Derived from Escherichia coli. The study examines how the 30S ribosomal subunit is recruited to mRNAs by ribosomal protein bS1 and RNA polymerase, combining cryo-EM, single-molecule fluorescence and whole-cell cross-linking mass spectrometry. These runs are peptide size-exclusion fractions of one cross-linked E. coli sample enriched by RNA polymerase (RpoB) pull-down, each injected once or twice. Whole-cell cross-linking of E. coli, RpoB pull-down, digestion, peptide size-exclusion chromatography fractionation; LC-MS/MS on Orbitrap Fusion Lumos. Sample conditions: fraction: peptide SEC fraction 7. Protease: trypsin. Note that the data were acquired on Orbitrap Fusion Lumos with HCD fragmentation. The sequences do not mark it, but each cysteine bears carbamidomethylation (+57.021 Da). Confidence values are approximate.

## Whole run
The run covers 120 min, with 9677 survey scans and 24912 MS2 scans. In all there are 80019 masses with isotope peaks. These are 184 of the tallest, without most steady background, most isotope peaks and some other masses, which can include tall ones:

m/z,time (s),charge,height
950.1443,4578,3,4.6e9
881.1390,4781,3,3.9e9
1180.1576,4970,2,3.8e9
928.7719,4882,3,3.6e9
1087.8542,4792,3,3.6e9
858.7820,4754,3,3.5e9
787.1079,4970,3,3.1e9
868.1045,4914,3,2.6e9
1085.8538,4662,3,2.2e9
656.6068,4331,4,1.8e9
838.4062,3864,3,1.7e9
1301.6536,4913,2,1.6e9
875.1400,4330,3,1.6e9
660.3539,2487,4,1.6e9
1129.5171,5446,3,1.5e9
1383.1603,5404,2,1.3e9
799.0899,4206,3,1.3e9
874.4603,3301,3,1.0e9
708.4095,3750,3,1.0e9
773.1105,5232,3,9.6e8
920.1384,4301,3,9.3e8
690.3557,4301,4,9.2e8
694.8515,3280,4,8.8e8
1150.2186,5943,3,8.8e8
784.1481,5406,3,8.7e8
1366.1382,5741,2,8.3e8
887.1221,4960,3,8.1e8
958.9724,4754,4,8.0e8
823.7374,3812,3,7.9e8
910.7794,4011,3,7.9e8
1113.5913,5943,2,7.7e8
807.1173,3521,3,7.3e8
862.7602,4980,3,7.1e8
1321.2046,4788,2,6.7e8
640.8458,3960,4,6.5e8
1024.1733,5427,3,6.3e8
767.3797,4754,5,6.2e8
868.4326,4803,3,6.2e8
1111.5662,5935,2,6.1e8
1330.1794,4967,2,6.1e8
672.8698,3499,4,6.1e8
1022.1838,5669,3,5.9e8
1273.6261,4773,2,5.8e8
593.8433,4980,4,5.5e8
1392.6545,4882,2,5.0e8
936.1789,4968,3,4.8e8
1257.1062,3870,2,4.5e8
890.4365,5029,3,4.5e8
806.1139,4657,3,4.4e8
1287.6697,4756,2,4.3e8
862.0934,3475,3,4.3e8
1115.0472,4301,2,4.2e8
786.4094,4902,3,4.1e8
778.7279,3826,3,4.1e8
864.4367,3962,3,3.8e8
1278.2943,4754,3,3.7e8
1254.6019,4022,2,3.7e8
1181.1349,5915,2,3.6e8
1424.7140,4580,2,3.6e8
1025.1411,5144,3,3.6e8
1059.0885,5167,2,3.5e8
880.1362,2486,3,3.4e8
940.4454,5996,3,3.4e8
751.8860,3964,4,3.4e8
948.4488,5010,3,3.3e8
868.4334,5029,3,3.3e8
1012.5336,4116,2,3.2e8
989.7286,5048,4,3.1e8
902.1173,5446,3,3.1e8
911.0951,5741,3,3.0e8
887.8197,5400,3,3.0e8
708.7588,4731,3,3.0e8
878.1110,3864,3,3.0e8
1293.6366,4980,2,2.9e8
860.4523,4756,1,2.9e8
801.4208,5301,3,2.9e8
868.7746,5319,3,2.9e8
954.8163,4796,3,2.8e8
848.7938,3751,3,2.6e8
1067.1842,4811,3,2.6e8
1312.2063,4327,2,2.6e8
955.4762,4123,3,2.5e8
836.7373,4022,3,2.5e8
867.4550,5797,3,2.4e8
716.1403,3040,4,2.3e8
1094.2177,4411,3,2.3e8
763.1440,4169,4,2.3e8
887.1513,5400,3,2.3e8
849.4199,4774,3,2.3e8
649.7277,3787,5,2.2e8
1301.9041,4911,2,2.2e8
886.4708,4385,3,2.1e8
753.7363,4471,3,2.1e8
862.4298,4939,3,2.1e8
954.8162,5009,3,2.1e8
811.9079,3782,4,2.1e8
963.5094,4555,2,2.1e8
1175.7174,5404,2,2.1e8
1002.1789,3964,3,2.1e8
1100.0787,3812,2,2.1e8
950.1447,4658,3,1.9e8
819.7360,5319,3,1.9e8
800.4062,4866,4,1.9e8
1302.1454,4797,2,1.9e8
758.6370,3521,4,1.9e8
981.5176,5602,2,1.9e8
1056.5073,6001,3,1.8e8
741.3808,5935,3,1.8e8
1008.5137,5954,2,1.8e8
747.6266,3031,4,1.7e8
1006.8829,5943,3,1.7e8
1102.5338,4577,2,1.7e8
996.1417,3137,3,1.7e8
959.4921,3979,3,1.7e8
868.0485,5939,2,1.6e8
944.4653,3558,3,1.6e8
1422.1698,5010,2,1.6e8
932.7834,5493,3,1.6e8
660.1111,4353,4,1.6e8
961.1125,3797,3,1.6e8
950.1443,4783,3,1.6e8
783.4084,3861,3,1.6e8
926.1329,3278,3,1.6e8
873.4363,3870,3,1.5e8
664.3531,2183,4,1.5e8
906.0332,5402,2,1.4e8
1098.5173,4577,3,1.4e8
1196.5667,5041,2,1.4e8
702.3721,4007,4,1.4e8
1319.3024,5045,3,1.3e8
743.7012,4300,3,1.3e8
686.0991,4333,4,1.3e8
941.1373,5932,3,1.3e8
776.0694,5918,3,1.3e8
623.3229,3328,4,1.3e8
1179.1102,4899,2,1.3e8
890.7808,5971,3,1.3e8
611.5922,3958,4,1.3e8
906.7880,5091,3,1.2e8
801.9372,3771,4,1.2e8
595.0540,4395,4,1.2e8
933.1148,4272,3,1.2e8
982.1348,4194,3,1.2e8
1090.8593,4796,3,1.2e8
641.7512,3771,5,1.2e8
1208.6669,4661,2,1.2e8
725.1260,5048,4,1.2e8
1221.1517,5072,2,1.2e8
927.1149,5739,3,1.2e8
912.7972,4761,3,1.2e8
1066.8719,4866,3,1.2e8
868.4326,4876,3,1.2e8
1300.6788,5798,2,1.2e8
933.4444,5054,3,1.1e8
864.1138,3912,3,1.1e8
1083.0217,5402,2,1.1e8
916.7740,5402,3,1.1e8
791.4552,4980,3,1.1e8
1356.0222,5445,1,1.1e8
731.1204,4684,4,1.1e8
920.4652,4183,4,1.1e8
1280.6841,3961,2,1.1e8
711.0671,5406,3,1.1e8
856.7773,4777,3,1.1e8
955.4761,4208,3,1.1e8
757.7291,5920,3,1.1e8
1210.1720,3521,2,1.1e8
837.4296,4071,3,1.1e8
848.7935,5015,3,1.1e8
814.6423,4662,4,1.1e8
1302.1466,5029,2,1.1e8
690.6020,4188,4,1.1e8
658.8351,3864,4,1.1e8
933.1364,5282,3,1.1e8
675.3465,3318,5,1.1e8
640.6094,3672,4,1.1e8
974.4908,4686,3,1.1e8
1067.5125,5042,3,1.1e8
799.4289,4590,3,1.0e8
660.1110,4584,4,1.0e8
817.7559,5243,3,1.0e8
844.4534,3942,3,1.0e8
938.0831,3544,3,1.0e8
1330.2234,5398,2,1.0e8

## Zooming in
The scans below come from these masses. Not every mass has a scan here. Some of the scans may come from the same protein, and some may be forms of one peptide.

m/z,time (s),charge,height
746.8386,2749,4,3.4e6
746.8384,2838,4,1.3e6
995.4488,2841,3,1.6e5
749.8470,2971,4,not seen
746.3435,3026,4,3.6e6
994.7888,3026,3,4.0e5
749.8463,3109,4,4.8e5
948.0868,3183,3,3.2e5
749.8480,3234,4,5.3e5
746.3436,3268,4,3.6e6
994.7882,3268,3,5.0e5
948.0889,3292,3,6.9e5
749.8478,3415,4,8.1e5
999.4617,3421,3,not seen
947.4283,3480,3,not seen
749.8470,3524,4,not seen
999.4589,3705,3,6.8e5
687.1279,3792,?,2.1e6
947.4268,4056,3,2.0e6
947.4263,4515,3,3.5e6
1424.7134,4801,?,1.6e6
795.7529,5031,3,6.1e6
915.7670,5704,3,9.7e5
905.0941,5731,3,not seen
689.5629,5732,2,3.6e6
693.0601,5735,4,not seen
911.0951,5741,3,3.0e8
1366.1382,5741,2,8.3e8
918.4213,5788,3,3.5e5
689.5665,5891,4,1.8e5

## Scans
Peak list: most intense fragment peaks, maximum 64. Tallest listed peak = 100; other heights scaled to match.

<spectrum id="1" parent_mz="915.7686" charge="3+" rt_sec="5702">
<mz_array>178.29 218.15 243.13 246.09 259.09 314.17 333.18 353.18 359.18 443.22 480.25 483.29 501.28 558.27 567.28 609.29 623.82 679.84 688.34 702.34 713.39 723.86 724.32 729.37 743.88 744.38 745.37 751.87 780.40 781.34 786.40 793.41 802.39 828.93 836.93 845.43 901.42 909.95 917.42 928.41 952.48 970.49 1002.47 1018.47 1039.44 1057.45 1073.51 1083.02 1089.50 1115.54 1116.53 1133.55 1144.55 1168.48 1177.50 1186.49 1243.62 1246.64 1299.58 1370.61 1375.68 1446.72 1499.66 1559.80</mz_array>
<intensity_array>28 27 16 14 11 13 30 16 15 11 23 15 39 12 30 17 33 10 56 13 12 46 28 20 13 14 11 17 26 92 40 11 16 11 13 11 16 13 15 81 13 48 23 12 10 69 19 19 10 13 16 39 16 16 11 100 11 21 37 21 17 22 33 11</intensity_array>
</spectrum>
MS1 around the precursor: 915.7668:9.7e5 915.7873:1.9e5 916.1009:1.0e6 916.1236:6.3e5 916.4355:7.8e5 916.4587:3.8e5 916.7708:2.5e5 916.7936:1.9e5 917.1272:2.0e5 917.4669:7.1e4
Fragment assignments: nothing assigned
Candidates, best first: unassigned

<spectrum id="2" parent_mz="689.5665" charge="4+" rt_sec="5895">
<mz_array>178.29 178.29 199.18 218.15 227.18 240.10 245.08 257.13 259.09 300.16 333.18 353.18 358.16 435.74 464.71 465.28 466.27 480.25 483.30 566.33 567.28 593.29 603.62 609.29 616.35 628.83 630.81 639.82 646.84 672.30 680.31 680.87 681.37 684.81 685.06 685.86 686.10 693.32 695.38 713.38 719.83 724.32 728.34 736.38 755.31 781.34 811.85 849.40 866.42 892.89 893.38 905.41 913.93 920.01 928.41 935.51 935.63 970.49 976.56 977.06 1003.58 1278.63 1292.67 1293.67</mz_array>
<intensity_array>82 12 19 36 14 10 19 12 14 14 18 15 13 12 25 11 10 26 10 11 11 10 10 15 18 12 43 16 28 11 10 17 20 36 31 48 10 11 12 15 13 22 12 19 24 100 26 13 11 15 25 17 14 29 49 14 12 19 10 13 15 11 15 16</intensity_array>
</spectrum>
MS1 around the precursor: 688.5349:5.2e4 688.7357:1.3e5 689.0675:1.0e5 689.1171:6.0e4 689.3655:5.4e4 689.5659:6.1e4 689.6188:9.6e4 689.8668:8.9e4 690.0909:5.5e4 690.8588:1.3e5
Fragment assignments: {"218.15": "y2 +AK", "333.18": "y3 +D", "480.25": "y4 +F", "609.29": "y5 +E", "724.32": "y6 +D", "781.34": "y7 +G", "928.41": "y8 +F", "464.71": "y8++", "755.31": "y13++", "811.85": "y14++ +L", "893.38": "y15++ +Y", "257.13": "b2 +QQ", "483.30": "b4 +IL", "713.38": "b6 +TE", "970.49": "b8 +EQ", "240.10": "b2-NH3", "353.18": "b3-NH3", "465.28": "b4-H2O", "466.27": "b4-NH3", "566.33": "b5-H2O", "695.38": "b6-H2O", "685.06": "p-H2O++++", "199.18": "internal IL-CO", "227.18": "internal IL", "245.08": "internal DE", "259.09": "internal EE", "300.16": "internal LDA"}
Candidates, best first:
* QQILTEEQYLDALEEFGDEFDAK plus an aluminium ion in place of three protons (+23.958 Da), site not determined - 90%

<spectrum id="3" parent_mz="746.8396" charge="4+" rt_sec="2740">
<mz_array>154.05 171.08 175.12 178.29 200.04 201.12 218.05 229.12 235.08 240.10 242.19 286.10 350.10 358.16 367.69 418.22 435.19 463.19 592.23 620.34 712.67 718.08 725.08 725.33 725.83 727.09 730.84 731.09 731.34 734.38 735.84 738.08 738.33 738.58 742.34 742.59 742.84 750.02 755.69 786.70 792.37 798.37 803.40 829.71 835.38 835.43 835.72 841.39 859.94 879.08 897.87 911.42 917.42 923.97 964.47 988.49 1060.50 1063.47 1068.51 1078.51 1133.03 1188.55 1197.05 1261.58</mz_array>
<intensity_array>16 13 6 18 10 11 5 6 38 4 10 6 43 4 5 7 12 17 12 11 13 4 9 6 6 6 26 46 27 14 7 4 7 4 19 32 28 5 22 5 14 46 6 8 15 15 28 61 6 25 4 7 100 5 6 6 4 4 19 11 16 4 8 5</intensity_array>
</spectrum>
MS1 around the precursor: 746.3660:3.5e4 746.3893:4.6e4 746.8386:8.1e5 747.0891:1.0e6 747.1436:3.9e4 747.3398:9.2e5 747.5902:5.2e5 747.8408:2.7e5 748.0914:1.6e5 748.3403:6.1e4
Fragment assignments: {"175.12": "y1 +R", "620.34": "y5", "734.38": "y6 +N", "367.69": "y6++", "835.43": "y7 +T", "418.22": "y7++", "964.47": "y8 +E", "1078.51": "y9 +N", "803.40": "y13++", "859.94": "y14++ +L", "923.97": "y15++ +Q", "988.49": "y16++ +E", "1068.51": "y17++ +C", "712.67": "y17+++", "1133.03": "y18++ +E", "755.69": "y18+++", "1197.05": "y19++ +Q", "798.37": "y19+++", "1261.58": "y20++ +E", "841.39": "y20+++", "879.08": "y21+++ +L", "917.42": "y22+++ +D", "725.08": "y23++++ +M[Oxidation]", "235.08": "b2 +SM[Oxidation]", "350.10": "b3 +D", "463.19": "b4 +L", "592.23": "b5 +E", "1060.50": "y9-H2O", "1188.55": "y19-NH3++", "171.08": "b2-CH4SO", "286.10": "b3-CH4SO", "435.19": "a4", "730.84": "p-CH4SO++++", "742.34": "p-H2O++++", "742.59": "p-NH3++++", "201.12": "internal DL-CO", "229.12": "internal DL", "358.16": "internal DLE", "725.33": "y23++++ 13C", "731.09": "p-CH4SO++++ 13C", "731.34": "p-CH4SO++++ 13C2", "742.84": "p-NH3++++ 13C"}
Candidates, best first:
* SM[Oxidation]DLEQECEQLREELNETNSETKR - 99%

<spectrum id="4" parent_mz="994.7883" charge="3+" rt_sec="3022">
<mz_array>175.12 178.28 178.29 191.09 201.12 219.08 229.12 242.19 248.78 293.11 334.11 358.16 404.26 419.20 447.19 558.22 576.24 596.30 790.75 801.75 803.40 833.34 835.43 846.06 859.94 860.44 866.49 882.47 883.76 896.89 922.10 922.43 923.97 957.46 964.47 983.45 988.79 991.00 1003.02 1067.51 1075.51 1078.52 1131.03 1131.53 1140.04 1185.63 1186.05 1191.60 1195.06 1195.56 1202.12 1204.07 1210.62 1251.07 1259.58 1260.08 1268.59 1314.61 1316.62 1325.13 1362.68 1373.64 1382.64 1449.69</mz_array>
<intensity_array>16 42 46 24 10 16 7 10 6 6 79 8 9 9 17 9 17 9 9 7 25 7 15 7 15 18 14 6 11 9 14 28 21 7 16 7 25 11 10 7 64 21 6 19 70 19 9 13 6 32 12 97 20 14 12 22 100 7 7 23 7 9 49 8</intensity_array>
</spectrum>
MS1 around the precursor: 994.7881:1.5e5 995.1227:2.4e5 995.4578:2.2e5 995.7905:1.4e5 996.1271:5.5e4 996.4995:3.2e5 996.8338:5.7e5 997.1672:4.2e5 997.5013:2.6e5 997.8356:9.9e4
Compared with scan 3, the neutral mass is about 1.99 Da lighter. The peaks in common include that scan's y1, y7, y8, y9, y13++, y14++ and y15++.
Fragment assignments: {"175.12": "y1 +R", "404.26": "y3 +TK", "835.43": "y7", "964.47": "y8 +E", "1078.52": "y9 +N", "1191.60": "y10 +L", "596.30": "y10++", "1449.69": "y12 +EE", "803.40": "y13++ +R", "859.94": "y14++ +L", "923.97": "y15++ +Q", "1075.51": "y17++ +CE[Methyl]", "1140.04": "y18++ +E", "1204.07": "y19++ +Q", "1268.59": "y20++ +E", "1325.13": "y21++ +L", "883.76": "y21+++", "1382.64": "y22++ +D", "922.10": "y22+++", "219.08": "b2 +SM", "334.11": "b3 +D", "447.19": "b4 +L", "576.24": "b5 +E", "833.34": "b7 +QE", "1131.03": "y18-H2O++", "1131.53": "y18-NH3++", "1195.06": "y19-H2O++", "1195.56": "y19-NH3++", "1259.58": "y20-H2O++", "1260.08": "y20-NH3++", "1316.62": "y21-NH3++", "1373.64": "y22-H2O++", "558.22": "b5-H2O", "191.09": "a2", "419.20": "a4", "988.79": "p-H2O+++", "201.12": "internal DL-CO", "229.12": "internal DL", "358.16": "internal DLE", "860.44": "y14++ 13C", "922.43": "y22+++ 13C"}
Candidates, best first:
* SMDLEQECE[Methyl]QLREELNETNSETKR - 90%

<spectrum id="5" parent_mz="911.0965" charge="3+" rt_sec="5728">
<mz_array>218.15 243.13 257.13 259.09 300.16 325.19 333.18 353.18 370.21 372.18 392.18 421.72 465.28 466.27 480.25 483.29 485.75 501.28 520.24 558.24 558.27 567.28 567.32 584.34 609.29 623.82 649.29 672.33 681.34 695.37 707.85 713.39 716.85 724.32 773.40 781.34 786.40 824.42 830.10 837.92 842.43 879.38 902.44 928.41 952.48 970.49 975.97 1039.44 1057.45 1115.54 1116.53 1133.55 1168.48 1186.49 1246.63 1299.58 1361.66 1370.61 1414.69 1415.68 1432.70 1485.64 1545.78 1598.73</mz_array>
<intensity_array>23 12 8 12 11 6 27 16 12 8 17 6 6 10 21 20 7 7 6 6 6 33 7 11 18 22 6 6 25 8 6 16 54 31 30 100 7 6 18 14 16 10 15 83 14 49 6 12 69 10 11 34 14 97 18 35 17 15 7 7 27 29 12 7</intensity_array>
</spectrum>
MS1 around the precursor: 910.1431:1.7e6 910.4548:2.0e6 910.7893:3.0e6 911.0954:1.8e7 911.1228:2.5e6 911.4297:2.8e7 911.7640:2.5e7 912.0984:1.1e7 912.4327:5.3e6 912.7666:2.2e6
Compared with scan 2, the neutral mass is about 23.97 Da lighter. The peaks in common include scan 2's b8, y2, y3, y4, y5, y6, y7 and y8.
Fragment assignments: {"218.15": "y2 +AK", "333.18": "y3 +D", "480.25": "y4 +F", "609.29": "y5 +E", "724.32": "y6 +D", "781.34": "y7 +G", "928.41": "y8 +F", "1057.45": "y9 +E", "1186.49": "y10 +E", "1299.58": "y11 +L", "1370.61": "y12 +A", "1485.64": "y13 +D", "1598.73": "y14 +L", "257.13": "b2 +QQ", "370.21": "b3 +I", "483.29": "b4 +L", "584.34": "b5 +T", "713.39": "b6 +E", "842.43": "b7 +E", "970.49": "b8 +Q", "1133.55": "b9 +Y", "1246.63": "b10 +L", "1361.66": "b11 +D", "1432.70": "b12 +A", "1545.78": "b13 +L", "1039.44": "y9-H2O", "1168.48": "y10-H2O", "353.18": "b3-NH3", "465.28": "b4-H2O", "466.27": "b4-NH3", "567.32": "b5-NH3", "695.37": "b6-H2O", "824.42": "b7-H2O", "952.48": "b8-H2O", "1115.54": "b9-H2O", "1116.53": "b9-NH3", "1414.69": "b12-H2O", "1415.68": "b12-NH3", "243.13": "internal LE", "259.09": "internal EE", "300.16": "internal LDA", "372.18": "internal LEE", "392.18": "internal YLD", "520.24": "internal QYLD"}
Candidates, best first:
* QQILTEEQYLDALEEFGDEFDAK - 99%

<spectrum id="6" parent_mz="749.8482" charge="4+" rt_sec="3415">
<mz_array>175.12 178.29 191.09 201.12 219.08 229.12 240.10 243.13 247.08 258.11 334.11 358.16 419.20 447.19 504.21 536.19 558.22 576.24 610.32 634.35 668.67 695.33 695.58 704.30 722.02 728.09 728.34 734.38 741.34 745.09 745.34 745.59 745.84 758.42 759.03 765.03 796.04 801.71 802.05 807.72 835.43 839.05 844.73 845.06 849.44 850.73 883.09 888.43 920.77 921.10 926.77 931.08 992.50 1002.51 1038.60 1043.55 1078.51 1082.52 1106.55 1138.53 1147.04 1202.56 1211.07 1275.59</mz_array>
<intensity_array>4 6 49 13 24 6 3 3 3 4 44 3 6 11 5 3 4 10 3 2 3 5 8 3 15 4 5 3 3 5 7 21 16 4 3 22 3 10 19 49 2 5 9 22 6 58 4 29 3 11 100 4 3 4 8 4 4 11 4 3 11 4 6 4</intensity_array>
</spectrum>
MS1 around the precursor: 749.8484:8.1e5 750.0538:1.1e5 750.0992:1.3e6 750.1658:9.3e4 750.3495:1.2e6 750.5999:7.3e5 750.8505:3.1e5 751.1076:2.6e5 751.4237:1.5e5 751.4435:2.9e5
Compared with scan 4, the neutral mass is about 14.02 Da heavier. Shared peaks include that scan's b2, b3, b4, b5 and y1. Shifted by that mass, divided by the ion's charge: that scan's y7 to 849.44, y17++ to 1082.52, y18++ to 1147.04, y19++ to 1211.07, y20++ to 1275.59.
Fragment assignments: {"175.12": "y1 +R", "634.35": "y5", "849.44": "y7 +TN", "992.50": "y8 +E[Methyl]", "1106.55": "y9 +N", "610.32": "y10++ +L", "1002.51": "y16++", "668.67": "y16+++", "1082.52": "y17++ +C", "722.02": "y17+++", "1147.04": "y18++ +E", "765.03": "y18+++", "1211.07": "y19++ +Q", "807.72": "y19+++", "1275.59": "y20++ +E", "850.73": "y20+++", "888.43": "y21+++ +L", "926.77": "y22+++ +D", "695.33": "y22++++", "728.09": "y23++++ +M", "219.08": "b2 +SM", "334.11": "b3 +D", "447.19": "b4 +L", "576.24": "b5 +E", "704.30": "b6 +Q", "1138.53": "y18-NH3++", "1202.56": "y19-NH3++", "558.22": "b5-H2O", "191.09": "a2", "419.20": "a4", "745.34": "p-H2O++++", "745.59": "p-NH3++++", "201.12": "internal DL-CO", "229.12": "internal DL", "240.10": "internal EQ-H2O", "243.13": "internal LE", "247.08": "internal MD", "258.11": "internal EQ", "358.16": "internal DLE", "695.58": "y22++++ 13C", "728.34": "y23++++ 13C", "745.84": "p-NH3++++ 13C"}
Candidates, best first:
* SMDLEQECEQLREELNE[Methyl]TNSE[Methyl]TKR - 75%
* SMDLEQECEQLREELNE[Methyl]TNSETK[Methyl]R - 10%

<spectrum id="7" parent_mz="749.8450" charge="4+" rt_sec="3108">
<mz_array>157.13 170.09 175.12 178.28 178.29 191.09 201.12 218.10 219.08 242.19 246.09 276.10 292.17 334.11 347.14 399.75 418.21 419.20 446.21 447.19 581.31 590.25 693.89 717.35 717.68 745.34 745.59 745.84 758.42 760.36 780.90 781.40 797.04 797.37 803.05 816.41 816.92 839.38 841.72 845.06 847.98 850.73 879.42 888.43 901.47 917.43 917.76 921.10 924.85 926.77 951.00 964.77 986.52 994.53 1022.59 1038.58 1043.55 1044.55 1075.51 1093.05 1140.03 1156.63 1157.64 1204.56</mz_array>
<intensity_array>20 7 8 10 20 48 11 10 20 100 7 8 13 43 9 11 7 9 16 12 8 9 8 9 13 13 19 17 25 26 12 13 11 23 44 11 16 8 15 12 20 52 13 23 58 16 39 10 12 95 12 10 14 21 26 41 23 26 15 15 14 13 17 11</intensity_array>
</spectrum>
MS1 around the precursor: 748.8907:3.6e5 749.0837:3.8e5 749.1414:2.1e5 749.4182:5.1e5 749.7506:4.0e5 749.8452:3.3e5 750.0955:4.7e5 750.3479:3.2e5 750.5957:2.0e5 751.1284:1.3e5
Fragment assignments: {"175.12": "y1 +R", "418.21": "y7++", "1075.51": "y17++", "717.35": "y17+++", "1140.03": "y18++ +E", "760.36": "y18+++", "803.05": "y19+++ +Q", "850.73": "y20+++ +E[Methyl]", "888.43": "y21+++ +L", "926.77": "y22+++ +D", "219.08": "b2 +SM", "334.11": "b3 +D", "447.19": "b4 +L", "590.25": "b5 +E[Methyl]", "191.09": "a2", "419.20": "a4", "745.34": "p-H2O++++", "745.59": "p-NH3++++", "717.68": "y17+++ 13C", "745.84": "p-NH3++++ 13C"}
Candidates, best first:
* SMDLE[Methyl]QECEQLREELNE[Methyl]TNSETKR - 10%
* SMDLE[Methyl]QECE[Methyl]QLREELNETNSETKR - 10%
* SMDLE[Methyl]QECEQLRE[Methyl]ELNETNSETKR - 10%
* SMDLE[Methyl]QECEQLREE[Methyl]LNETNSETKR - 10%
* something else - 60%

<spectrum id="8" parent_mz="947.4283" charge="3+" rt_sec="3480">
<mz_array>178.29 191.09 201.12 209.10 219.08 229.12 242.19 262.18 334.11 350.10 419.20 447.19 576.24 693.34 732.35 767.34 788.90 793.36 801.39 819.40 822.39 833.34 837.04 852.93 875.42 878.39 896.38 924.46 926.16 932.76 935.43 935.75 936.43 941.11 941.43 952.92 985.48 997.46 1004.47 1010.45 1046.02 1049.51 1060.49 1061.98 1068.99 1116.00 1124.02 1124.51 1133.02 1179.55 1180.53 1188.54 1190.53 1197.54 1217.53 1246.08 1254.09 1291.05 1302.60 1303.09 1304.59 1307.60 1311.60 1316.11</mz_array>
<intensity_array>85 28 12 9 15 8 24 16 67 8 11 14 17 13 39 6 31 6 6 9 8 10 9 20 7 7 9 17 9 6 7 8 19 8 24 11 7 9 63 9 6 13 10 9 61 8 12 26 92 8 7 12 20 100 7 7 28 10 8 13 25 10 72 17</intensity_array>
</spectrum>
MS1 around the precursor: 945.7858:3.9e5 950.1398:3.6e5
Compared with scan 4, the neutral mass is about 142.08 Da lighter. Shared peaks include that scan's b2, b3, b4, b5 and b7. Moved by the same mass: that scan's y7 to 693.34 (y6 here), y8 to 822.39 (y7 here), y9 to 936.43 (y8 here), y10 to 1049.51 (y9 here), y12 to 1307.60 (y11 here).
Fragment assignments: {"693.34": "y6", "822.39": "y7 +E", "936.43": "y8 +N", "1049.51": "y9 +L", "1307.60": "y11 +EE", "732.35": "y12++ +R", "788.90": "y13++ +L", "852.93": "y14++ +Q", "924.46": "y15++ +E[Methyl]", "1004.47": "y16++ +C", "1068.99": "y17++ +E", "1133.02": "y18++ +Q", "1197.54": "y19++ +E", "1254.09": "y20++ +L", "1311.60": "y21++ +D", "219.08": "b2 +SM", "334.11": "b3 +D", "447.19": "b4 +L", "576.24": "b5 +E", "833.34": "b7 +QE", "767.34": "b12++", "896.38": "b14++ +EE", "952.92": "b15++ +L", "1060.49": "y17-NH3++", "1124.02": "y18-H2O++", "1124.51": "y18-NH3++", "1188.54": "y19-H2O++", "1302.60": "y21-H2O++", "1303.09": "y21-NH3++", "191.09": "a2", "419.20": "a4", "941.43": "p-H2O+++", "201.12": "internal DL-CO", "229.12": "internal DL"}
Candidates, best first:
* SMDLEQECE[Methyl]QLREELNETNSE[Methyl]TK - 50%
* SMDLEQECE[Methyl]QLREELNETNSETK[Methyl] - 35%
* something else - 15%

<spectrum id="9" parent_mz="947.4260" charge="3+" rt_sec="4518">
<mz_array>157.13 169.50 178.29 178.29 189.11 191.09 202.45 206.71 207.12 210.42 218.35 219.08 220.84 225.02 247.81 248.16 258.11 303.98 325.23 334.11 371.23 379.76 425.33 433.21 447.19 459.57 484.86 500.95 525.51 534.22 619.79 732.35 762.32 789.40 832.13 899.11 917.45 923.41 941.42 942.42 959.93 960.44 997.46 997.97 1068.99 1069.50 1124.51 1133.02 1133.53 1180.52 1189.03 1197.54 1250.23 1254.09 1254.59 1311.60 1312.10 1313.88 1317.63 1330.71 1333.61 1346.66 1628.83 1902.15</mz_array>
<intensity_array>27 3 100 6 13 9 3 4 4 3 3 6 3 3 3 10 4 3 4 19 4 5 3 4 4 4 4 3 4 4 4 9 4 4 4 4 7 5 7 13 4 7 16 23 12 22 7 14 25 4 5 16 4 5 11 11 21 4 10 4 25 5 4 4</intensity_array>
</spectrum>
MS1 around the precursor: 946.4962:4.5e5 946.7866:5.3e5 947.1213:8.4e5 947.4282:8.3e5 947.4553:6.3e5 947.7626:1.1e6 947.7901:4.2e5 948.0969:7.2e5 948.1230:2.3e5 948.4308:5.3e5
Fragment assignments: {"248.16": "y2 +TK", "189.11": "y3++ +E", "732.35": "y12++", "917.45": "y15++ +EQL", "997.46": "y16++ +C", "1068.99": "y17++ +E[Methyl]", "1133.02": "y18++ +Q", "1197.54": "y19++ +E", "1254.09": "y20++ +L", "1311.60": "y21++ +D", "219.08": "b2 +SM", "334.11": "b3 +D", "447.19": "b4 +L", "959.93": "b15++", "1124.51": "y18-NH3++", "191.09": "a2", "941.42": "p-H2O+++", "960.44": "b15++ 13C", "997.97": "y16++ 13C", "1069.50": "y17++ 13C", "1133.53": "y18++ 13C", "1254.59": "y20++ 13C", "1312.10": "y21++ 13C"}
Candidates, best first:
* SMDLEQE[Methyl]CEQLRE[Methyl]ELNETNSETK - 25%
* SMDLEQE[Methyl]CEQLREE[Methyl]LNETNSETK - 25%
* SMDLEQE[Methyl]CEQLR[Methyl]EELNETNSETK - 15%
* SMDLEQE[Methyl]CEQLREELNE[Methyl]TNSETK - 10%
* something else - 25%

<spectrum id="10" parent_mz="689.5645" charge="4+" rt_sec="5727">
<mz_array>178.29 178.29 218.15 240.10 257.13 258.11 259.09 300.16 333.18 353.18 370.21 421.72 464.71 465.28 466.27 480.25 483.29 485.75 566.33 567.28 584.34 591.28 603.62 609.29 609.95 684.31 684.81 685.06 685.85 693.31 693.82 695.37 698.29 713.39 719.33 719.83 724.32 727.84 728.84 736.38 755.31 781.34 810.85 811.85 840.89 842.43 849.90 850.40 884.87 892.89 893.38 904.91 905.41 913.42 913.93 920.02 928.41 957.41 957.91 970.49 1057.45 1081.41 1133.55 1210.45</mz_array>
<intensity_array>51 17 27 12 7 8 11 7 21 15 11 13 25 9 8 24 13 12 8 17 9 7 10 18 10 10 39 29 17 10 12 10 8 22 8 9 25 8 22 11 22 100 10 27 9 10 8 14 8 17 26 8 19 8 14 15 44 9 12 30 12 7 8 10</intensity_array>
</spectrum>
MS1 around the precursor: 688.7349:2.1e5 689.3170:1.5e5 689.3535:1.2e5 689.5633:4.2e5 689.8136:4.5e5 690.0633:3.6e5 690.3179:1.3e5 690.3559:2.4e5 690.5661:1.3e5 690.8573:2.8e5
The same precursor as scan 2, but 3 min earlier. A modification may sit on another residue here, which would move the fragments between the two sites. Shared peaks include that scan's y5, y6, y7, y8, y8++, y13++, y14++ and y15++.
Fragment assignments: {"218.15": "y2 +AK", "333.18": "y3 +D", "480.25": "y4 +F", "609.29": "y5 +E", "724.32": "y6 +D", "781.34": "y7 +G", "928.41": "y8 +F", "464.71": "y8++", "1057.45": "y9 +E", "755.31": "y13++", "811.85": "y14++ +L", "893.38": "y15++ +Y", "957.41": "y16++ +Q", "257.13": "b2 +QQ", "370.21": "b3 +I", "483.29": "b4 +L", "584.34": "b5 +T", "713.39": "b6 +E", "842.43": "b7 +E", "970.49": "b8 +Q", "1133.55": "b9 +Y", "591.28": "y5-H2O", "240.10": "b2-NH3", "353.18": "b3-NH3", "465.28": "b4-H2O", "466.27": "b4-NH3", "566.33": "b5-H2O", "695.37": "b6-H2O", "685.06": "p-H2O++++", "258.11": "internal EQ", "259.09": "internal EE", "957.91": "y16++ 13C"}
Candidates, best first:
* QQILTEEQYLDALEEFGDEFDAK with an aluminium ion in place of three protons (+23.958 Da) (unlocalised) - 90%

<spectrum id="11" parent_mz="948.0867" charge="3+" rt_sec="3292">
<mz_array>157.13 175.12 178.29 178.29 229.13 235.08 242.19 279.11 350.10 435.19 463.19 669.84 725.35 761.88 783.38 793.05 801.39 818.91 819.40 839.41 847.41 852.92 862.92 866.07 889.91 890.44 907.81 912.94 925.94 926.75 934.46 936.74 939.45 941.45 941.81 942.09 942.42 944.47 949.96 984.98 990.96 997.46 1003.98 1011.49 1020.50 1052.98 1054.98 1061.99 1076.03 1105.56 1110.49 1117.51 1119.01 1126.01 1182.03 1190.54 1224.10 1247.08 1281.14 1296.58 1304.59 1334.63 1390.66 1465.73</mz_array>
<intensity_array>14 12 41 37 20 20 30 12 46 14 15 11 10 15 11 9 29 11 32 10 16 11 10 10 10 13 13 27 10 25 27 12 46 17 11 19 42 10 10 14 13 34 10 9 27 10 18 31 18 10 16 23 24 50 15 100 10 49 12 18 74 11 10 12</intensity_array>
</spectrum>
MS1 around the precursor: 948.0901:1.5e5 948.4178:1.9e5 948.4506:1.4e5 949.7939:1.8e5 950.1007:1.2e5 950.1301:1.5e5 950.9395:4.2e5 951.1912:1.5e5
Fragment assignments: {"852.92": "y14++", "997.46": "y16++ +CE", "1061.99": "y17++ +E", "1126.01": "y18++ +Q", "1190.54": "y19++ +E", "1247.08": "y20++ +L", "1304.59": "y21++ +D", "235.08": "b2 +SM[Oxidation]", "350.10": "b3 +D", "463.19": "b4 +L", "1052.98": "y17-H2O++", "1117.51": "y18-NH3++", "1182.03": "y19-NH3++", "435.19": "a4", "926.75": "p-CH4SO+++", "942.09": "p-H2O+++", "942.42": "p-NH3+++"}
Candidates, best first:
* SM[Oxidation]DLEQECEQLRE[Methyl]ELNETNSETK - 5%
* SM[Oxidation]DLEQECEQLREE[Methyl]LNETNSETK - 5%
* SM[Oxidation]DLEQECEQLREELNETNSE[Methyl]TK - 5%
* SM[Oxidation]DLEQECEQLREELNE[Methyl]TNSETK - 5%
* something else - 80%

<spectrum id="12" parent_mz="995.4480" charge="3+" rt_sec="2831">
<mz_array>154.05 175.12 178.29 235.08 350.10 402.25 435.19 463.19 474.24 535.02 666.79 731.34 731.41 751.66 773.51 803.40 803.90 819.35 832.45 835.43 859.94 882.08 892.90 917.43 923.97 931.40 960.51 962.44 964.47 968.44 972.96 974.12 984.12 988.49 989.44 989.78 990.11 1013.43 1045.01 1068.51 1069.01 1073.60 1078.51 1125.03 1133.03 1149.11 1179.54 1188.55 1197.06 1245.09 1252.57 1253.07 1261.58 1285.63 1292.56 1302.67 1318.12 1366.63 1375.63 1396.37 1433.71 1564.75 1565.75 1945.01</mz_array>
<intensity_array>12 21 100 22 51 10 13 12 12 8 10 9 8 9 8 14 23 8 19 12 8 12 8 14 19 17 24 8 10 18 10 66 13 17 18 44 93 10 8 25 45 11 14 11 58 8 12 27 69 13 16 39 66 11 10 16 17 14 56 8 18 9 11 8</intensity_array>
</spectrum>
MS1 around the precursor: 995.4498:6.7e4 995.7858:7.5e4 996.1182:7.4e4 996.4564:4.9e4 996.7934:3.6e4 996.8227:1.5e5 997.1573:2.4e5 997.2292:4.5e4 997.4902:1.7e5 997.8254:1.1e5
Same neutral mass as scan 3, at another charge, but 2 min later. Shared peaks include scan 3's y14++, y15++, y16++, y17++, y18++, y19++, y20++ and y22+++.
Fragment assignments: {"175.12": "y1 +R", "835.43": "y7", "964.47": "y8 +E", "1078.51": "y9 +N", "803.40": "y13++", "859.94": "y14++ +L", "923.97": "y15++ +Q", "988.49": "y16++ +E", "1068.51": "y17++ +C", "1133.03": "y18++ +E", "1197.06": "y19++ +Q", "1261.58": "y20++ +E", "1318.12": "y21++ +L", "1375.63": "y22++ +D", "917.43": "y22+++", "235.08": "b2 +SM[Oxidation]", "350.10": "b3 +D", "463.19": "b4 +L", "1188.55": "y19-NH3++", "1252.57": "y20-H2O++", "1253.07": "y20-NH3++", "1366.63": "y22-H2O++", "435.19": "a4", "974.12": "p-CH4SO+++", "989.44": "p-H2O+++", "989.78": "p-NH3+++", "803.90": "y13++ 13C", "990.11": "p-NH3+++ 13C", "1069.01": "y17++ 13C"}
Candidates, best first:
* SM[Oxidation]DLEQECEQLREELNETNSETKR - 99%

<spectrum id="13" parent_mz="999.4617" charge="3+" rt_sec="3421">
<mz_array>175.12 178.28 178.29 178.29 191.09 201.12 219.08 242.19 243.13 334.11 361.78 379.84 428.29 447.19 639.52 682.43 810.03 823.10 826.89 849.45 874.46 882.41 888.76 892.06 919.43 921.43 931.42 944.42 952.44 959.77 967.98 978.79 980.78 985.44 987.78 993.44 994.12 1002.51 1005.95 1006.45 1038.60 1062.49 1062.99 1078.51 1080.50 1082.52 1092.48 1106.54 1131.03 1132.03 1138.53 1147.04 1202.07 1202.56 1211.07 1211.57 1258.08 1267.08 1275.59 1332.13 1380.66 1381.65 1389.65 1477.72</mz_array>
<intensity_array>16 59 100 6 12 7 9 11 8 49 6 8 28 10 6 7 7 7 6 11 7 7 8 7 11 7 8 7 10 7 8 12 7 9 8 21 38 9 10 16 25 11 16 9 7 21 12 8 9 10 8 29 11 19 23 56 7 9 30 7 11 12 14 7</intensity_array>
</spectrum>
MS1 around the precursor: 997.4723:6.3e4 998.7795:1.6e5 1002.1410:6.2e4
Fragment assignments: {"175.12": "y1 +R", "849.45": "y7", "1106.54": "y9 +NE[Methyl]", "1477.72": "y12 +EEL", "1002.51": "y16++", "1082.52": "y17++ +C", "1147.04": "y18++ +E", "1211.07": "y19++ +Q", "1275.59": "y20++ +E", "1332.13": "y21++ +L", "1389.65": "y22++ +D", "219.08": "b2 +SM", "334.11": "b3 +D", "447.19": "b4 +L", "1138.53": "y18-NH3++", "1202.07": "y19-H2O++", "1202.56": "y19-NH3++", "1267.08": "y20-NH3++", "1380.66": "y22-H2O++", "191.09": "a2", "993.44": "p-H2O+++", "1211.57": "y19++ 13C"}
Candidates, best first:
* SMDLEQECEQLREELNE[Methyl]TNSE[Methyl]TKR - 30%
* something else - 70%

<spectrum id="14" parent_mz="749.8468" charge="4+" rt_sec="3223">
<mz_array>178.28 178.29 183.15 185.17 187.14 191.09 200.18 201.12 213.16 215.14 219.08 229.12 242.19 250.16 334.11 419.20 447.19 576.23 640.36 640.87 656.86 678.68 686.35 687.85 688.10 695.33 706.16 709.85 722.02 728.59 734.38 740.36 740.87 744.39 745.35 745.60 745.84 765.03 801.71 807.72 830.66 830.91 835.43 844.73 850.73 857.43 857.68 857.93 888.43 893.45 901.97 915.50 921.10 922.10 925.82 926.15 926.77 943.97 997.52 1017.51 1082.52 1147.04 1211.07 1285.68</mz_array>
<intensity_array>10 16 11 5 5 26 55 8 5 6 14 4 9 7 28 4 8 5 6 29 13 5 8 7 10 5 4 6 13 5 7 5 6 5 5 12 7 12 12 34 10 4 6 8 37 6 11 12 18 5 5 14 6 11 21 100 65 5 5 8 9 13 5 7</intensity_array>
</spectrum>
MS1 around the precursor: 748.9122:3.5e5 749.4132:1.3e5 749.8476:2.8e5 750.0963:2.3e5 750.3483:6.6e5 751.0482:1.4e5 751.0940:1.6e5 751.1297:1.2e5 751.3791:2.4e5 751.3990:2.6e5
Fragment assignments: nothing assigned
Candidates, best first: no peptide assigned

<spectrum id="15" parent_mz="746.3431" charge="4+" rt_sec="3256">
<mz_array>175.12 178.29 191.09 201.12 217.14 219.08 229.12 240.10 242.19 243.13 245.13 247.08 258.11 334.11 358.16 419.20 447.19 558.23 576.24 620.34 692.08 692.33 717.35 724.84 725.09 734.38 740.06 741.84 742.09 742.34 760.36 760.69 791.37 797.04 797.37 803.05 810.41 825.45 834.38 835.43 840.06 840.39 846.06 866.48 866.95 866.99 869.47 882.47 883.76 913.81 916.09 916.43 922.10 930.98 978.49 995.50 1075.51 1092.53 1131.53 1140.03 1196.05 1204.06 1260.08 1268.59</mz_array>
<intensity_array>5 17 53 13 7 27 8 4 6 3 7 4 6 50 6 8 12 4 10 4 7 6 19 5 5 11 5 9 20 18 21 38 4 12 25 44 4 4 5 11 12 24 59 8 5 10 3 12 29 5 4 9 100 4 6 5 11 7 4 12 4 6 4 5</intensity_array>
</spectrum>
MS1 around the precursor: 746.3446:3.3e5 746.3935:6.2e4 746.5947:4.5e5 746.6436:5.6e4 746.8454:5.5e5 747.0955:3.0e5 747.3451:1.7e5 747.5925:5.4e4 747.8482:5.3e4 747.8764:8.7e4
Same neutral mass as scan 4, at another charge, but 4 min later. A modification may sit on another residue here, which would move the fragments between the two sites. Shared peaks include scan 4's y1, y7, y17++, y18++, y19++, y20++, y21+++ and y22+++.
Fragment assignments: {"175.12": "y1 +R", "620.34": "y5", "734.38": "y6 +N", "835.43": "y7 +T", "978.49": "y8 +E[Methyl]", "1092.53": "y9 +N", "810.41": "y13++", "866.95": "y14++ +L", "930.98": "y15++ +Q", "995.50": "y16++ +E", "1075.51": "y17++ +C", "717.35": "y17+++", "1140.03": "y18++ +E", "760.36": "y18+++", "1204.06": "y19++ +Q", "803.05": "y19+++", "1268.59": "y20++ +E", "846.06": "y20+++", "883.76": "y21+++ +L", "922.10": "y22+++ +D", "219.08": "b2 +SM", "334.11": "b3 +D", "447.19": "b4 +L", "576.24": "b5 +E", "1131.53": "y18-NH3++", "1260.08": "y20-NH3++", "558.23": "b5-H2O", "191.09": "a2", "419.20": "a4", "741.84": "p-H2O++++", "742.09": "p-NH3++++", "201.12": "internal DL-CO", "229.12": "internal DL", "240.10": "internal EQ-H2O", "243.13": "internal LE", "247.08": "internal MD", "258.11": "internal EQ", "358.16": "internal DLE", "742.34": "p-NH3++++ 13C", "760.69": "y18+++ 13C"}
Candidates, best first:
* SMDLEQECEQLREELNE[Methyl]TNSETKR - 90%

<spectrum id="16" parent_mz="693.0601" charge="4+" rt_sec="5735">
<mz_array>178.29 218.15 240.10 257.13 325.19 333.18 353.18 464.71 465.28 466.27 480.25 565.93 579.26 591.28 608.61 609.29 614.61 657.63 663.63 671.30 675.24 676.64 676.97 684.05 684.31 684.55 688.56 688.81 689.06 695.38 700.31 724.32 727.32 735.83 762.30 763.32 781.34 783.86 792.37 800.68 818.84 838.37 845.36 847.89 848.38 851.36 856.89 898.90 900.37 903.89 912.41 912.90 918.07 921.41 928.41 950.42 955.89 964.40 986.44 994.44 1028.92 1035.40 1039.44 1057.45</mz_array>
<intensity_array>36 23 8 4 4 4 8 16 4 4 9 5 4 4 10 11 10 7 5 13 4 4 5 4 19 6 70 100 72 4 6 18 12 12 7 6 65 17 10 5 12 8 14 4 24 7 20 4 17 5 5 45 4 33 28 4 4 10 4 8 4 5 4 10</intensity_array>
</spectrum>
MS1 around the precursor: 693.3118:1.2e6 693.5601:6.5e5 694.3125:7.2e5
Relative to scan 5, this peptide measures about 37.94 Da heavier. The peaks in common include that scan's y2, y3, y4, y5, y6, y7, y8 and y9.
Fragment assignments: {"218.15": "y2 +AK", "333.18": "y3 +D", "480.25": "y4 +F", "609.29": "y5 +E", "724.32": "y6 +D", "781.34": "y7 +G", "928.41": "y8 +F", "464.71": "y8++", "1057.45": "y9 +E", "762.30": "y13++", "818.84": "y14++ +L", "900.37": "y15++ +Y", "964.40": "y16++ +Q", "1028.92": "y17++ +E", "257.13": "b2 +QQ", "591.28": "y5-H2O", "1039.44": "y9-H2O", "955.89": "y16-NH3++", "240.10": "b2-NH3", "353.18": "b3-NH3", "465.28": "b4-H2O", "466.27": "b4-NH3", "695.38": "b6-H2O", "688.56": "p-H2O++++", "688.81": "p-NH3++++", "689.06": "p-NH3++++ 13C"}
Candidates, best first:
* QQILTEEQYLDALEEFGDEFDAK with a calcium ion in place of two protons (+37.947 Da); the site is not settled - 90%

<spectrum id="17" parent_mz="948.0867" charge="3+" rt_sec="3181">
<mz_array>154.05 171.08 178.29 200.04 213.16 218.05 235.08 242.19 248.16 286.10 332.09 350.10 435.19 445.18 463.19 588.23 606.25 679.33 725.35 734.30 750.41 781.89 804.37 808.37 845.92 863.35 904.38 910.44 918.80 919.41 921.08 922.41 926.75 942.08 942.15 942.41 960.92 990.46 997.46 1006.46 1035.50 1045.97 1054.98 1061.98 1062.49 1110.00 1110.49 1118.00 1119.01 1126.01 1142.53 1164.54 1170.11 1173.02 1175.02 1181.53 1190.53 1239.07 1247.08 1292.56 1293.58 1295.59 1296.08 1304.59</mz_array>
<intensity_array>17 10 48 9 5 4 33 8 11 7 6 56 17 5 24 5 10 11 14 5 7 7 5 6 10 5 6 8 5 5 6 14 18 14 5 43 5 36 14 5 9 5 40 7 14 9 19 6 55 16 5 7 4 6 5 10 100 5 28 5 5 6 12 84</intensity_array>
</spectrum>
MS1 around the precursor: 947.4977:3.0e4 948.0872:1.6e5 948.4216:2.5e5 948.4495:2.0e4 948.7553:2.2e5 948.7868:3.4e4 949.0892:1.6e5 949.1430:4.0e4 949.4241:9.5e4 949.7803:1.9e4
Compared with scan 12, the neutral mass is about 142.08 Da lighter. Shared peaks include scan 12's b2, b3 and b4. Moved by the same mass, divided by the ion's charge: that scan's y20++ to 1190.53 (y19++ here), y21++ to 1247.08 (y20++ here), y22++ to 1304.59 (y21++ here).
Fragment assignments: {"248.16": "y2 +TK", "679.33": "y6", "808.37": "y7 +E", "922.41": "y8 +N", "1035.50": "y9 +L", "1164.54": "y10 +E", "1293.58": "y11 +E", "725.35": "y12++ +R", "781.89": "y13++ +L", "845.92": "y14++ +Q", "910.44": "y15++ +E", "990.46": "y16++ +C", "1054.98": "y17++ +E", "1119.01": "y18++ +Q", "1190.53": "y19++ +E[Methyl]", "1247.08": "y20++ +L", "1304.59": "y21++ +D", "235.08": "b2 +SM[Oxidation]", "350.10": "b3 +D", "463.19": "b4 +L", "606.25": "b5 +E[Methyl]", "734.30": "b6 +Q", "863.35": "b7 +E", "904.38": "b14++", "960.92": "b15++ +L", "1045.97": "y17-H2O++", "1110.00": "y18-H2O++", "1110.49": "y18-NH3++", "1181.53": "y19-H2O++", "1295.59": "y21-H2O++", "1296.08": "y21-NH3++", "171.08": "b2-CH4SO", "286.10": "b3-CH4SO", "332.09": "b3-H2O", "445.18": "b4-H2O", "588.23": "b5-H2O", "435.19": "a4", "926.75": "p-CH4SO+++", "942.08": "p-H2O+++", "942.41": "p-NH3+++"}
Candidates, best first:
* SM[Oxidation]DLE[Methyl]QECEQLREELNETNSETK - 90%

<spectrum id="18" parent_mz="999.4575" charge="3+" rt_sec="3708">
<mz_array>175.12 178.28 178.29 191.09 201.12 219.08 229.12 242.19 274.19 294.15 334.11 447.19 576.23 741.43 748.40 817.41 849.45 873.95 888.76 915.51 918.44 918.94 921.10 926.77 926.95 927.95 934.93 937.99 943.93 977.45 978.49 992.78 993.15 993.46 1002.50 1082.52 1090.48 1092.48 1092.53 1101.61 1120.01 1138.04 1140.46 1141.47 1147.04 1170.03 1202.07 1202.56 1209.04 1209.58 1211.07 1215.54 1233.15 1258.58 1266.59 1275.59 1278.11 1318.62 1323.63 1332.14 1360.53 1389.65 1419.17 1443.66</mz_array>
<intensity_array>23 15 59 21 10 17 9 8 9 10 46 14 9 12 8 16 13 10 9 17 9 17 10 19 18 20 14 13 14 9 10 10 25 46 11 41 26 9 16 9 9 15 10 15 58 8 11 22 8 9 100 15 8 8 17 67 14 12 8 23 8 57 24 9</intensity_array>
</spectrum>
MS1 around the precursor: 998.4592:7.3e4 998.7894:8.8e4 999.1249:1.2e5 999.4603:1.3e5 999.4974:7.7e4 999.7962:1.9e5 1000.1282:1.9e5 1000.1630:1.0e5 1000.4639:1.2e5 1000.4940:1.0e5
Fragment assignments: {"175.12": "y1 +R", "748.40": "y6", "849.45": "y7 +T", "978.49": "y8 +E", "1092.53": "y9 +N", "817.41": "y13++", "873.95": "y14++ +L", "937.99": "y15++ +Q", "1002.50": "y16++ +E", "1082.52": "y17++ +C", "1147.04": "y18++ +E", "1211.07": "y19++ +Q", "1275.59": "y20++ +E", "1332.14": "y21++ +L", "1389.65": "y22++ +D", "926.77": "y22+++", "219.08": "b2 +SM", "334.11": "b3 +D", "447.19": "b4 +L", "576.23": "b5 +E", "1138.04": "y18-H2O++", "1202.07": "y19-H2O++", "1202.56": "y19-NH3++", "1266.59": "y20-H2O++", "1323.63": "y21-NH3++", "191.09": "a2", "993.46": "p-H2O+++", "201.12": "internal DL-CO", "229.12": "internal DL"}
Candidates, best first:
* SMDLEQECEQLRE[Methyl]ELNETNSE[Methyl]TKR - 30%
* SMDLEQECEQLREE[Methyl]LNETNSE[Methyl]TKR - 30%
* SMDLEQECEQLR[Methyl]EELNETNSE[Methyl]TKR - 15%
* something else - 25%

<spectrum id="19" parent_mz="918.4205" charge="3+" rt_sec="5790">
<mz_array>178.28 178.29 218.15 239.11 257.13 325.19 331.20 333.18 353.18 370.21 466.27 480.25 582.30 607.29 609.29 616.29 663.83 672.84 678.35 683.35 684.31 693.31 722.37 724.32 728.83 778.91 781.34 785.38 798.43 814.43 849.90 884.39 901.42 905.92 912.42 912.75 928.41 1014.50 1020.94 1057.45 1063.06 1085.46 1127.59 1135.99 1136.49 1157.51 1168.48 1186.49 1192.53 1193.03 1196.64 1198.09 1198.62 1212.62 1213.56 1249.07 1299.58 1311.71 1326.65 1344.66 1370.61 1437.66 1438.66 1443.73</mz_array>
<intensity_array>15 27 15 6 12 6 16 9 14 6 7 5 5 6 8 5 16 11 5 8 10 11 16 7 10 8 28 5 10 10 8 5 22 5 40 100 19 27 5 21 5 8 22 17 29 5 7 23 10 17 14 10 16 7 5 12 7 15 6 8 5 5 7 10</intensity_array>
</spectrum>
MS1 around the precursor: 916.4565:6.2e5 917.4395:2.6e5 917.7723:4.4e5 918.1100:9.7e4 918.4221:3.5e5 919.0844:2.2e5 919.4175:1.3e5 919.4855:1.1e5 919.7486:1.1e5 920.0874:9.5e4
Relative to scan 5, the neutral mass is about 21.97 Da heavier. The peaks in common include scan 5's y5, y6, y7, y8, y9, y10, y11 and y12.
Fragment assignments: {"218.15": "y2 +AK", "333.18": "y3 +D", "480.25": "y4 +F", "609.29": "y5 +E", "724.32": "y6 +D", "781.34": "y7 +G", "928.41": "y8 +F", "1057.45": "y9 +E", "1186.49": "y10 +E", "1299.58": "y11 +L", "1370.61": "y12 +A", "1020.94": "y17++", "1085.46": "y18++ +E", "1135.99": "y19++ +T", "1192.53": "y20++ +L", "1249.07": "y21++ +I", "257.13": "b2 +QQ", "370.21": "b3 +I", "1168.48": "y10-H2O", "239.11": "b2-H2O", "353.18": "b3-NH3", "466.27": "b4-NH3", "1437.66": "b12-NH3", "912.42": "p-H2O+++", "912.75": "p-NH3+++", "1136.49": "y19++ 13C", "1193.03": "y20++ 13C", "1438.66": "b12-NH3 13C"}
Candidates, best first:
* QQILTEEQYLDALEEFGDEFDAK plus a sodium ion in place of a proton (+21.982 Da), site not determined - 90%

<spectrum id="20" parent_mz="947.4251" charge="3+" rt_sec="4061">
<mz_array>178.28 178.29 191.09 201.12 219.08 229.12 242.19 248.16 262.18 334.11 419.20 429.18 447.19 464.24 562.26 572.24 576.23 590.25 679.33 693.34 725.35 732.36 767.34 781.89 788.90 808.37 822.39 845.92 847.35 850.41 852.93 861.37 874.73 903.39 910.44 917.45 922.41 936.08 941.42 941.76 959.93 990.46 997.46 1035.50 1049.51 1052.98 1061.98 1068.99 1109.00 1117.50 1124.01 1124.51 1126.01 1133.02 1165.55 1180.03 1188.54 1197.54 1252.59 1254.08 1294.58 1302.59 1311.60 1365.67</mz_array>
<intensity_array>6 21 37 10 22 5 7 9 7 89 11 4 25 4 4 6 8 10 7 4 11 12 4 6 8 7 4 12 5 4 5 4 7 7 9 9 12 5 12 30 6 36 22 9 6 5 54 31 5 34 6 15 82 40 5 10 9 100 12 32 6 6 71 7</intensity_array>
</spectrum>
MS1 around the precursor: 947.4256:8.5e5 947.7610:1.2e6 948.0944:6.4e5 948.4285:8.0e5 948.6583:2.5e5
Fragment assignments: {"248.16": "y2 +TK", "464.24": "y4 +SE", "679.33": "y6 +TN", "808.37": "y7 +E", "922.41": "y8 +N", "1035.50": "y9 +L", "732.36": "y12++ +RE[Methyl]E", "788.90": "y13++ +L", "852.93": "y14++ +Q", "917.45": "y15++ +E", "997.46": "y16++ +C", "1061.98": "y17++ +E", "1126.01": "y18++ +Q", "1197.54": "y19++ +E[Methyl]", "1254.08": "y20++ +L", "1311.60": "y21++ +D", "874.73": "y21+++", "219.08": "b2 +SM", "334.11": "b3 +D", "447.19": "b4 +L", "590.25": "b5 +E[Methyl]", "847.35": "b7 +QE", "767.34": "b12++", "903.39": "b14++ +E[Methyl]E", "959.93": "b15++ +L", "1052.98": "y17-H2O++", "1117.50": "y18-NH3++", "1188.54": "y19-H2O++", "1302.59": "y21-H2O++", "429.18": "b4-H2O", "572.24": "b5-H2O", "1180.03": "b19-H2O++", "191.09": "a2", "419.20": "a4", "562.26": "a5", "941.42": "p-H2O+++", "941.76": "p-NH3+++", "201.12": "internal DL-CO", "229.12": "internal DL"}
Candidates, best first:
* SMDLE[Methyl]QECEQLRE[Methyl]ELNETNSETK - 25%
* SMDLE[Methyl]QECEQLREE[Methyl]LNETNSETK - 25%
* SMDLE[Methyl]QECE[Methyl]QLREELNETNSETK - 15%
* SMDLE[Methyl]QE[Methyl]CEQLREELNETNSETK - 10%
* something else - 25%

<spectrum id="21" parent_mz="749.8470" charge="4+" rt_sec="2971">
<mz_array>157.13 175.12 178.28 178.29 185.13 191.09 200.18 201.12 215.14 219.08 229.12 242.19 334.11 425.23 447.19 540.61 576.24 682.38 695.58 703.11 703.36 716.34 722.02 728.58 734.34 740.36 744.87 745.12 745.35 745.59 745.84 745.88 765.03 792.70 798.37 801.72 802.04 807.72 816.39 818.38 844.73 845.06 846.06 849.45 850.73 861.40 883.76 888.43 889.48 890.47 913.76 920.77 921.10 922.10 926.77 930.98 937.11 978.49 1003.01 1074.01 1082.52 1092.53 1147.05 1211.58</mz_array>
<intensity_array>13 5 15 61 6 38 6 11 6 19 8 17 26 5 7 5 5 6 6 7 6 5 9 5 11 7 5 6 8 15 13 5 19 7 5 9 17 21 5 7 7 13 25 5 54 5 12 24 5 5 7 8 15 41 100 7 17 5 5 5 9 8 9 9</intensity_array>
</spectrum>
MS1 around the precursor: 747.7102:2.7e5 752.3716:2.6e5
Relative to scan 15, the neutral mass is about 14.02 Da heavier. Shared peaks include scan 15's b2, b3, b4, b5, y1, y8, y9 and y15++. Moved by the same mass, divided by the ion's charge: scan 15's y7 to 849.45, y17++ to 1082.52, y17+++ to 722.02, y18++ to 1147.05, y18+++ to 765.03.
Fragment assignments: {"175.12": "y1 +R", "849.45": "y7", "425.23": "y7++", "978.49": "y8 +E", "1092.53": "y9 +N", "540.61": "y13+++", "930.98": "y15++ +QL", "1082.52": "y17++ +CE[Methyl]", "722.02": "y17+++", "1147.05": "y18++ +E", "765.03": "y18+++", "807.72": "y19+++ +Q", "850.73": "y20+++ +E", "888.43": "y21+++ +L", "926.77": "y22+++ +D", "219.08": "b2 +SM", "334.11": "b3 +D", "447.19": "b4 +L", "576.24": "b5 +E", "1074.01": "y17-NH3++", "191.09": "a2", "745.35": "p-H2O++++", "745.59": "p-NH3++++", "201.12": "internal DL-CO", "229.12": "internal DL", "745.84": "p-NH3++++ 13C"}
Candidates, best first:
* SMDLEQECE[Methyl]QLREELNETNSE[Methyl]TKR - 55%
* SMDLEQECE[Methyl]QLREELNETNSETK[Methyl]R - 5%
* SMDLEQECEQLRE[Methyl]ELNETNSE[Methyl]TKR - 5%
* SMDLEQECEQLREE[Methyl]LNETNSE[Methyl]TKR - 5%
* something else - 30%

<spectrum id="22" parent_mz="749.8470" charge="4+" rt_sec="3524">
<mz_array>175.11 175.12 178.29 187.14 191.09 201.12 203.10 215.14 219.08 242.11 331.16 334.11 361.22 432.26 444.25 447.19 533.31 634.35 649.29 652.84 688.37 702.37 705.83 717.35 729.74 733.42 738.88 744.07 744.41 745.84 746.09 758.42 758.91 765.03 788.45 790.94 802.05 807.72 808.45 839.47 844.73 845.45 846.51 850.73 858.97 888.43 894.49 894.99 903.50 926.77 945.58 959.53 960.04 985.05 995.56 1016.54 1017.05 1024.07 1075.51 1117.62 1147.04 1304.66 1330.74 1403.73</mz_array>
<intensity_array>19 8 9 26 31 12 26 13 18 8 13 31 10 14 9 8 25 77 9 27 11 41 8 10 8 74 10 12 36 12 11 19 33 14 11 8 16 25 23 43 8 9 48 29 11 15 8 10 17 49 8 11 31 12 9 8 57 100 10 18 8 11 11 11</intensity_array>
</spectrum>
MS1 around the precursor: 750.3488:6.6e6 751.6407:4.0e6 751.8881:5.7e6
Fragment assignments: nothing assigned
Candidates, best first: no reliable match

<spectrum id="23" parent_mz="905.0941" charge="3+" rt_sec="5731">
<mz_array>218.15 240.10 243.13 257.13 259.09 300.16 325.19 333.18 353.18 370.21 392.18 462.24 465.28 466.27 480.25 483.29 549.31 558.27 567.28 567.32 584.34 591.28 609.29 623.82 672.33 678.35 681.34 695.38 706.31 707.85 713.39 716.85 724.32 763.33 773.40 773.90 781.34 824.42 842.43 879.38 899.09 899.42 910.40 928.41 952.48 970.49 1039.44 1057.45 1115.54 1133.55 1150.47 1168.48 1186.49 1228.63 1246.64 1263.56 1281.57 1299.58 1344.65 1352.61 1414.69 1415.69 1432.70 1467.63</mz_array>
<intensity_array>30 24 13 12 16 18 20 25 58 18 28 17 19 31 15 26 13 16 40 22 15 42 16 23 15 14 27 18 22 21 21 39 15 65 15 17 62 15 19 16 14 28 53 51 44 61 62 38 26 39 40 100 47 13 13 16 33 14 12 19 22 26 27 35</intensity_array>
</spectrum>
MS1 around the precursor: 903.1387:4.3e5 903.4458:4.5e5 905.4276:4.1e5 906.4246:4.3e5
Fragment assignments: nothing assigned
Candidates, best first: unknown

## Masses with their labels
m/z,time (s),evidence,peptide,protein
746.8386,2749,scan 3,SM[Oxidation]DLEQECEQLREELNETNSETKR,rpoC
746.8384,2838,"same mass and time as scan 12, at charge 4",SM[Oxidation]DLEQECEQLREELNETNSETKR,rpoC
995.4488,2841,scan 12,SM[Oxidation]DLEQECEQLREELNETNSETKR,rpoC
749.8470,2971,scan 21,SMDLEQECE[Methyl]QLREELNETNSE[Methyl]TKR (uncertain),"rpoC, if the peptide is right"
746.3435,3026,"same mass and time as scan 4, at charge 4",SMDLEQECE[Methyl]QLREELNETNSETKR,rpoC
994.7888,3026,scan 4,SMDLEQECE[Methyl]QLREELNETNSETKR,rpoC
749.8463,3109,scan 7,SMDLE[Methyl]QECEQLREELNE[Methyl]TNSETKR (only a guess),"rpoC, if the peptide is right"
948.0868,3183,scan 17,SM[Oxidation]DLE[Methyl]QECEQLREELNETNSETK,rpoC
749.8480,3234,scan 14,unlabelled,-
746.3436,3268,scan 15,SMDLEQECEQLREELNE[Methyl]TNSETKR,rpoC
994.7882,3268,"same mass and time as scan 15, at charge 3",SMDLEQECEQLREELNE[Methyl]TNSETKR,rpoC
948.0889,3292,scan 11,SM[Oxidation]DLEQECEQLRE[Methyl]ELNETNSETK (only a guess),"rpoC, if the peptide is right"
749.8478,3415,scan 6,SMDLEQECEQLREELNE[Methyl]TNSE[Methyl]TKR (site uncertain),rpoC
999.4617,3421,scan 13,SMDLEQECEQLREELNE[Methyl]TNSE[Methyl]TKR (only a guess),"rpoC, if the peptide is right"
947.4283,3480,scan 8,SMDLEQECE[Methyl]QLREELNETNSE[Methyl]TK (site uncertain),rpoC
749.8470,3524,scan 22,unlabelled,-
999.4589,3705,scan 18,SMDLEQECEQLRE[Methyl]ELNETNSE[Methyl]TKR (only a guess),"rpoC, if the peptide is right"
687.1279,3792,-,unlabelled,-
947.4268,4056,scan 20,SMDLE[Methyl]QECEQLRE[Methyl]ELNETNSETK (only a guess),"rpoC, if the peptide is right"
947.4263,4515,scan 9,SMDLEQE[Methyl]CEQLRE[Methyl]ELNETNSETK (only a guess),"rpoC, if the peptide is right"
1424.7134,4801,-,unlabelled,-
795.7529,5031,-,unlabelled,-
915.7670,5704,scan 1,unlabelled,-
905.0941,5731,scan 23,unlabelled,-
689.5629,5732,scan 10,QQILTEEQYLDALEEFGDEFDAK with an aluminium ion in place of three protons (+23.958 Da); the site is not settled,rpoC
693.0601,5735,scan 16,"QQILTEEQYLDALEEFGDEFDAK, carrying a calcium ion in place of two protons (+37.947 Da) at an undetermined site",rpoC
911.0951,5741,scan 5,QQILTEEQYLDALEEFGDEFDAK,rpoC
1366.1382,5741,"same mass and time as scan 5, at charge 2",QQILTEEQYLDALEEFGDEFDAK,rpoC
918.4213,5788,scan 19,"QQILTEEQYLDALEEFGDEFDAK, carrying a sodium ion in place of a proton (+21.982 Da) at an undetermined site",rpoC
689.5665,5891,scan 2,"QQILTEEQYLDALEEFGDEFDAK, carrying an aluminium ion in place of three protons (+23.958 Da) at an undetermined site",rpoC

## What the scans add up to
- Scans 2, 3, 4, 5, 6, 8, 10, 12, 15, 16, 17 and 19: 3 peptides of DNA-directed RNA polymerase subunit beta' (rpoC, P0A8T8). These scans cover residues 157-179 and 191-214 of its 1407 residues. Scans 7, 9, 11, 13, 18, 20 and 21 may belong here too.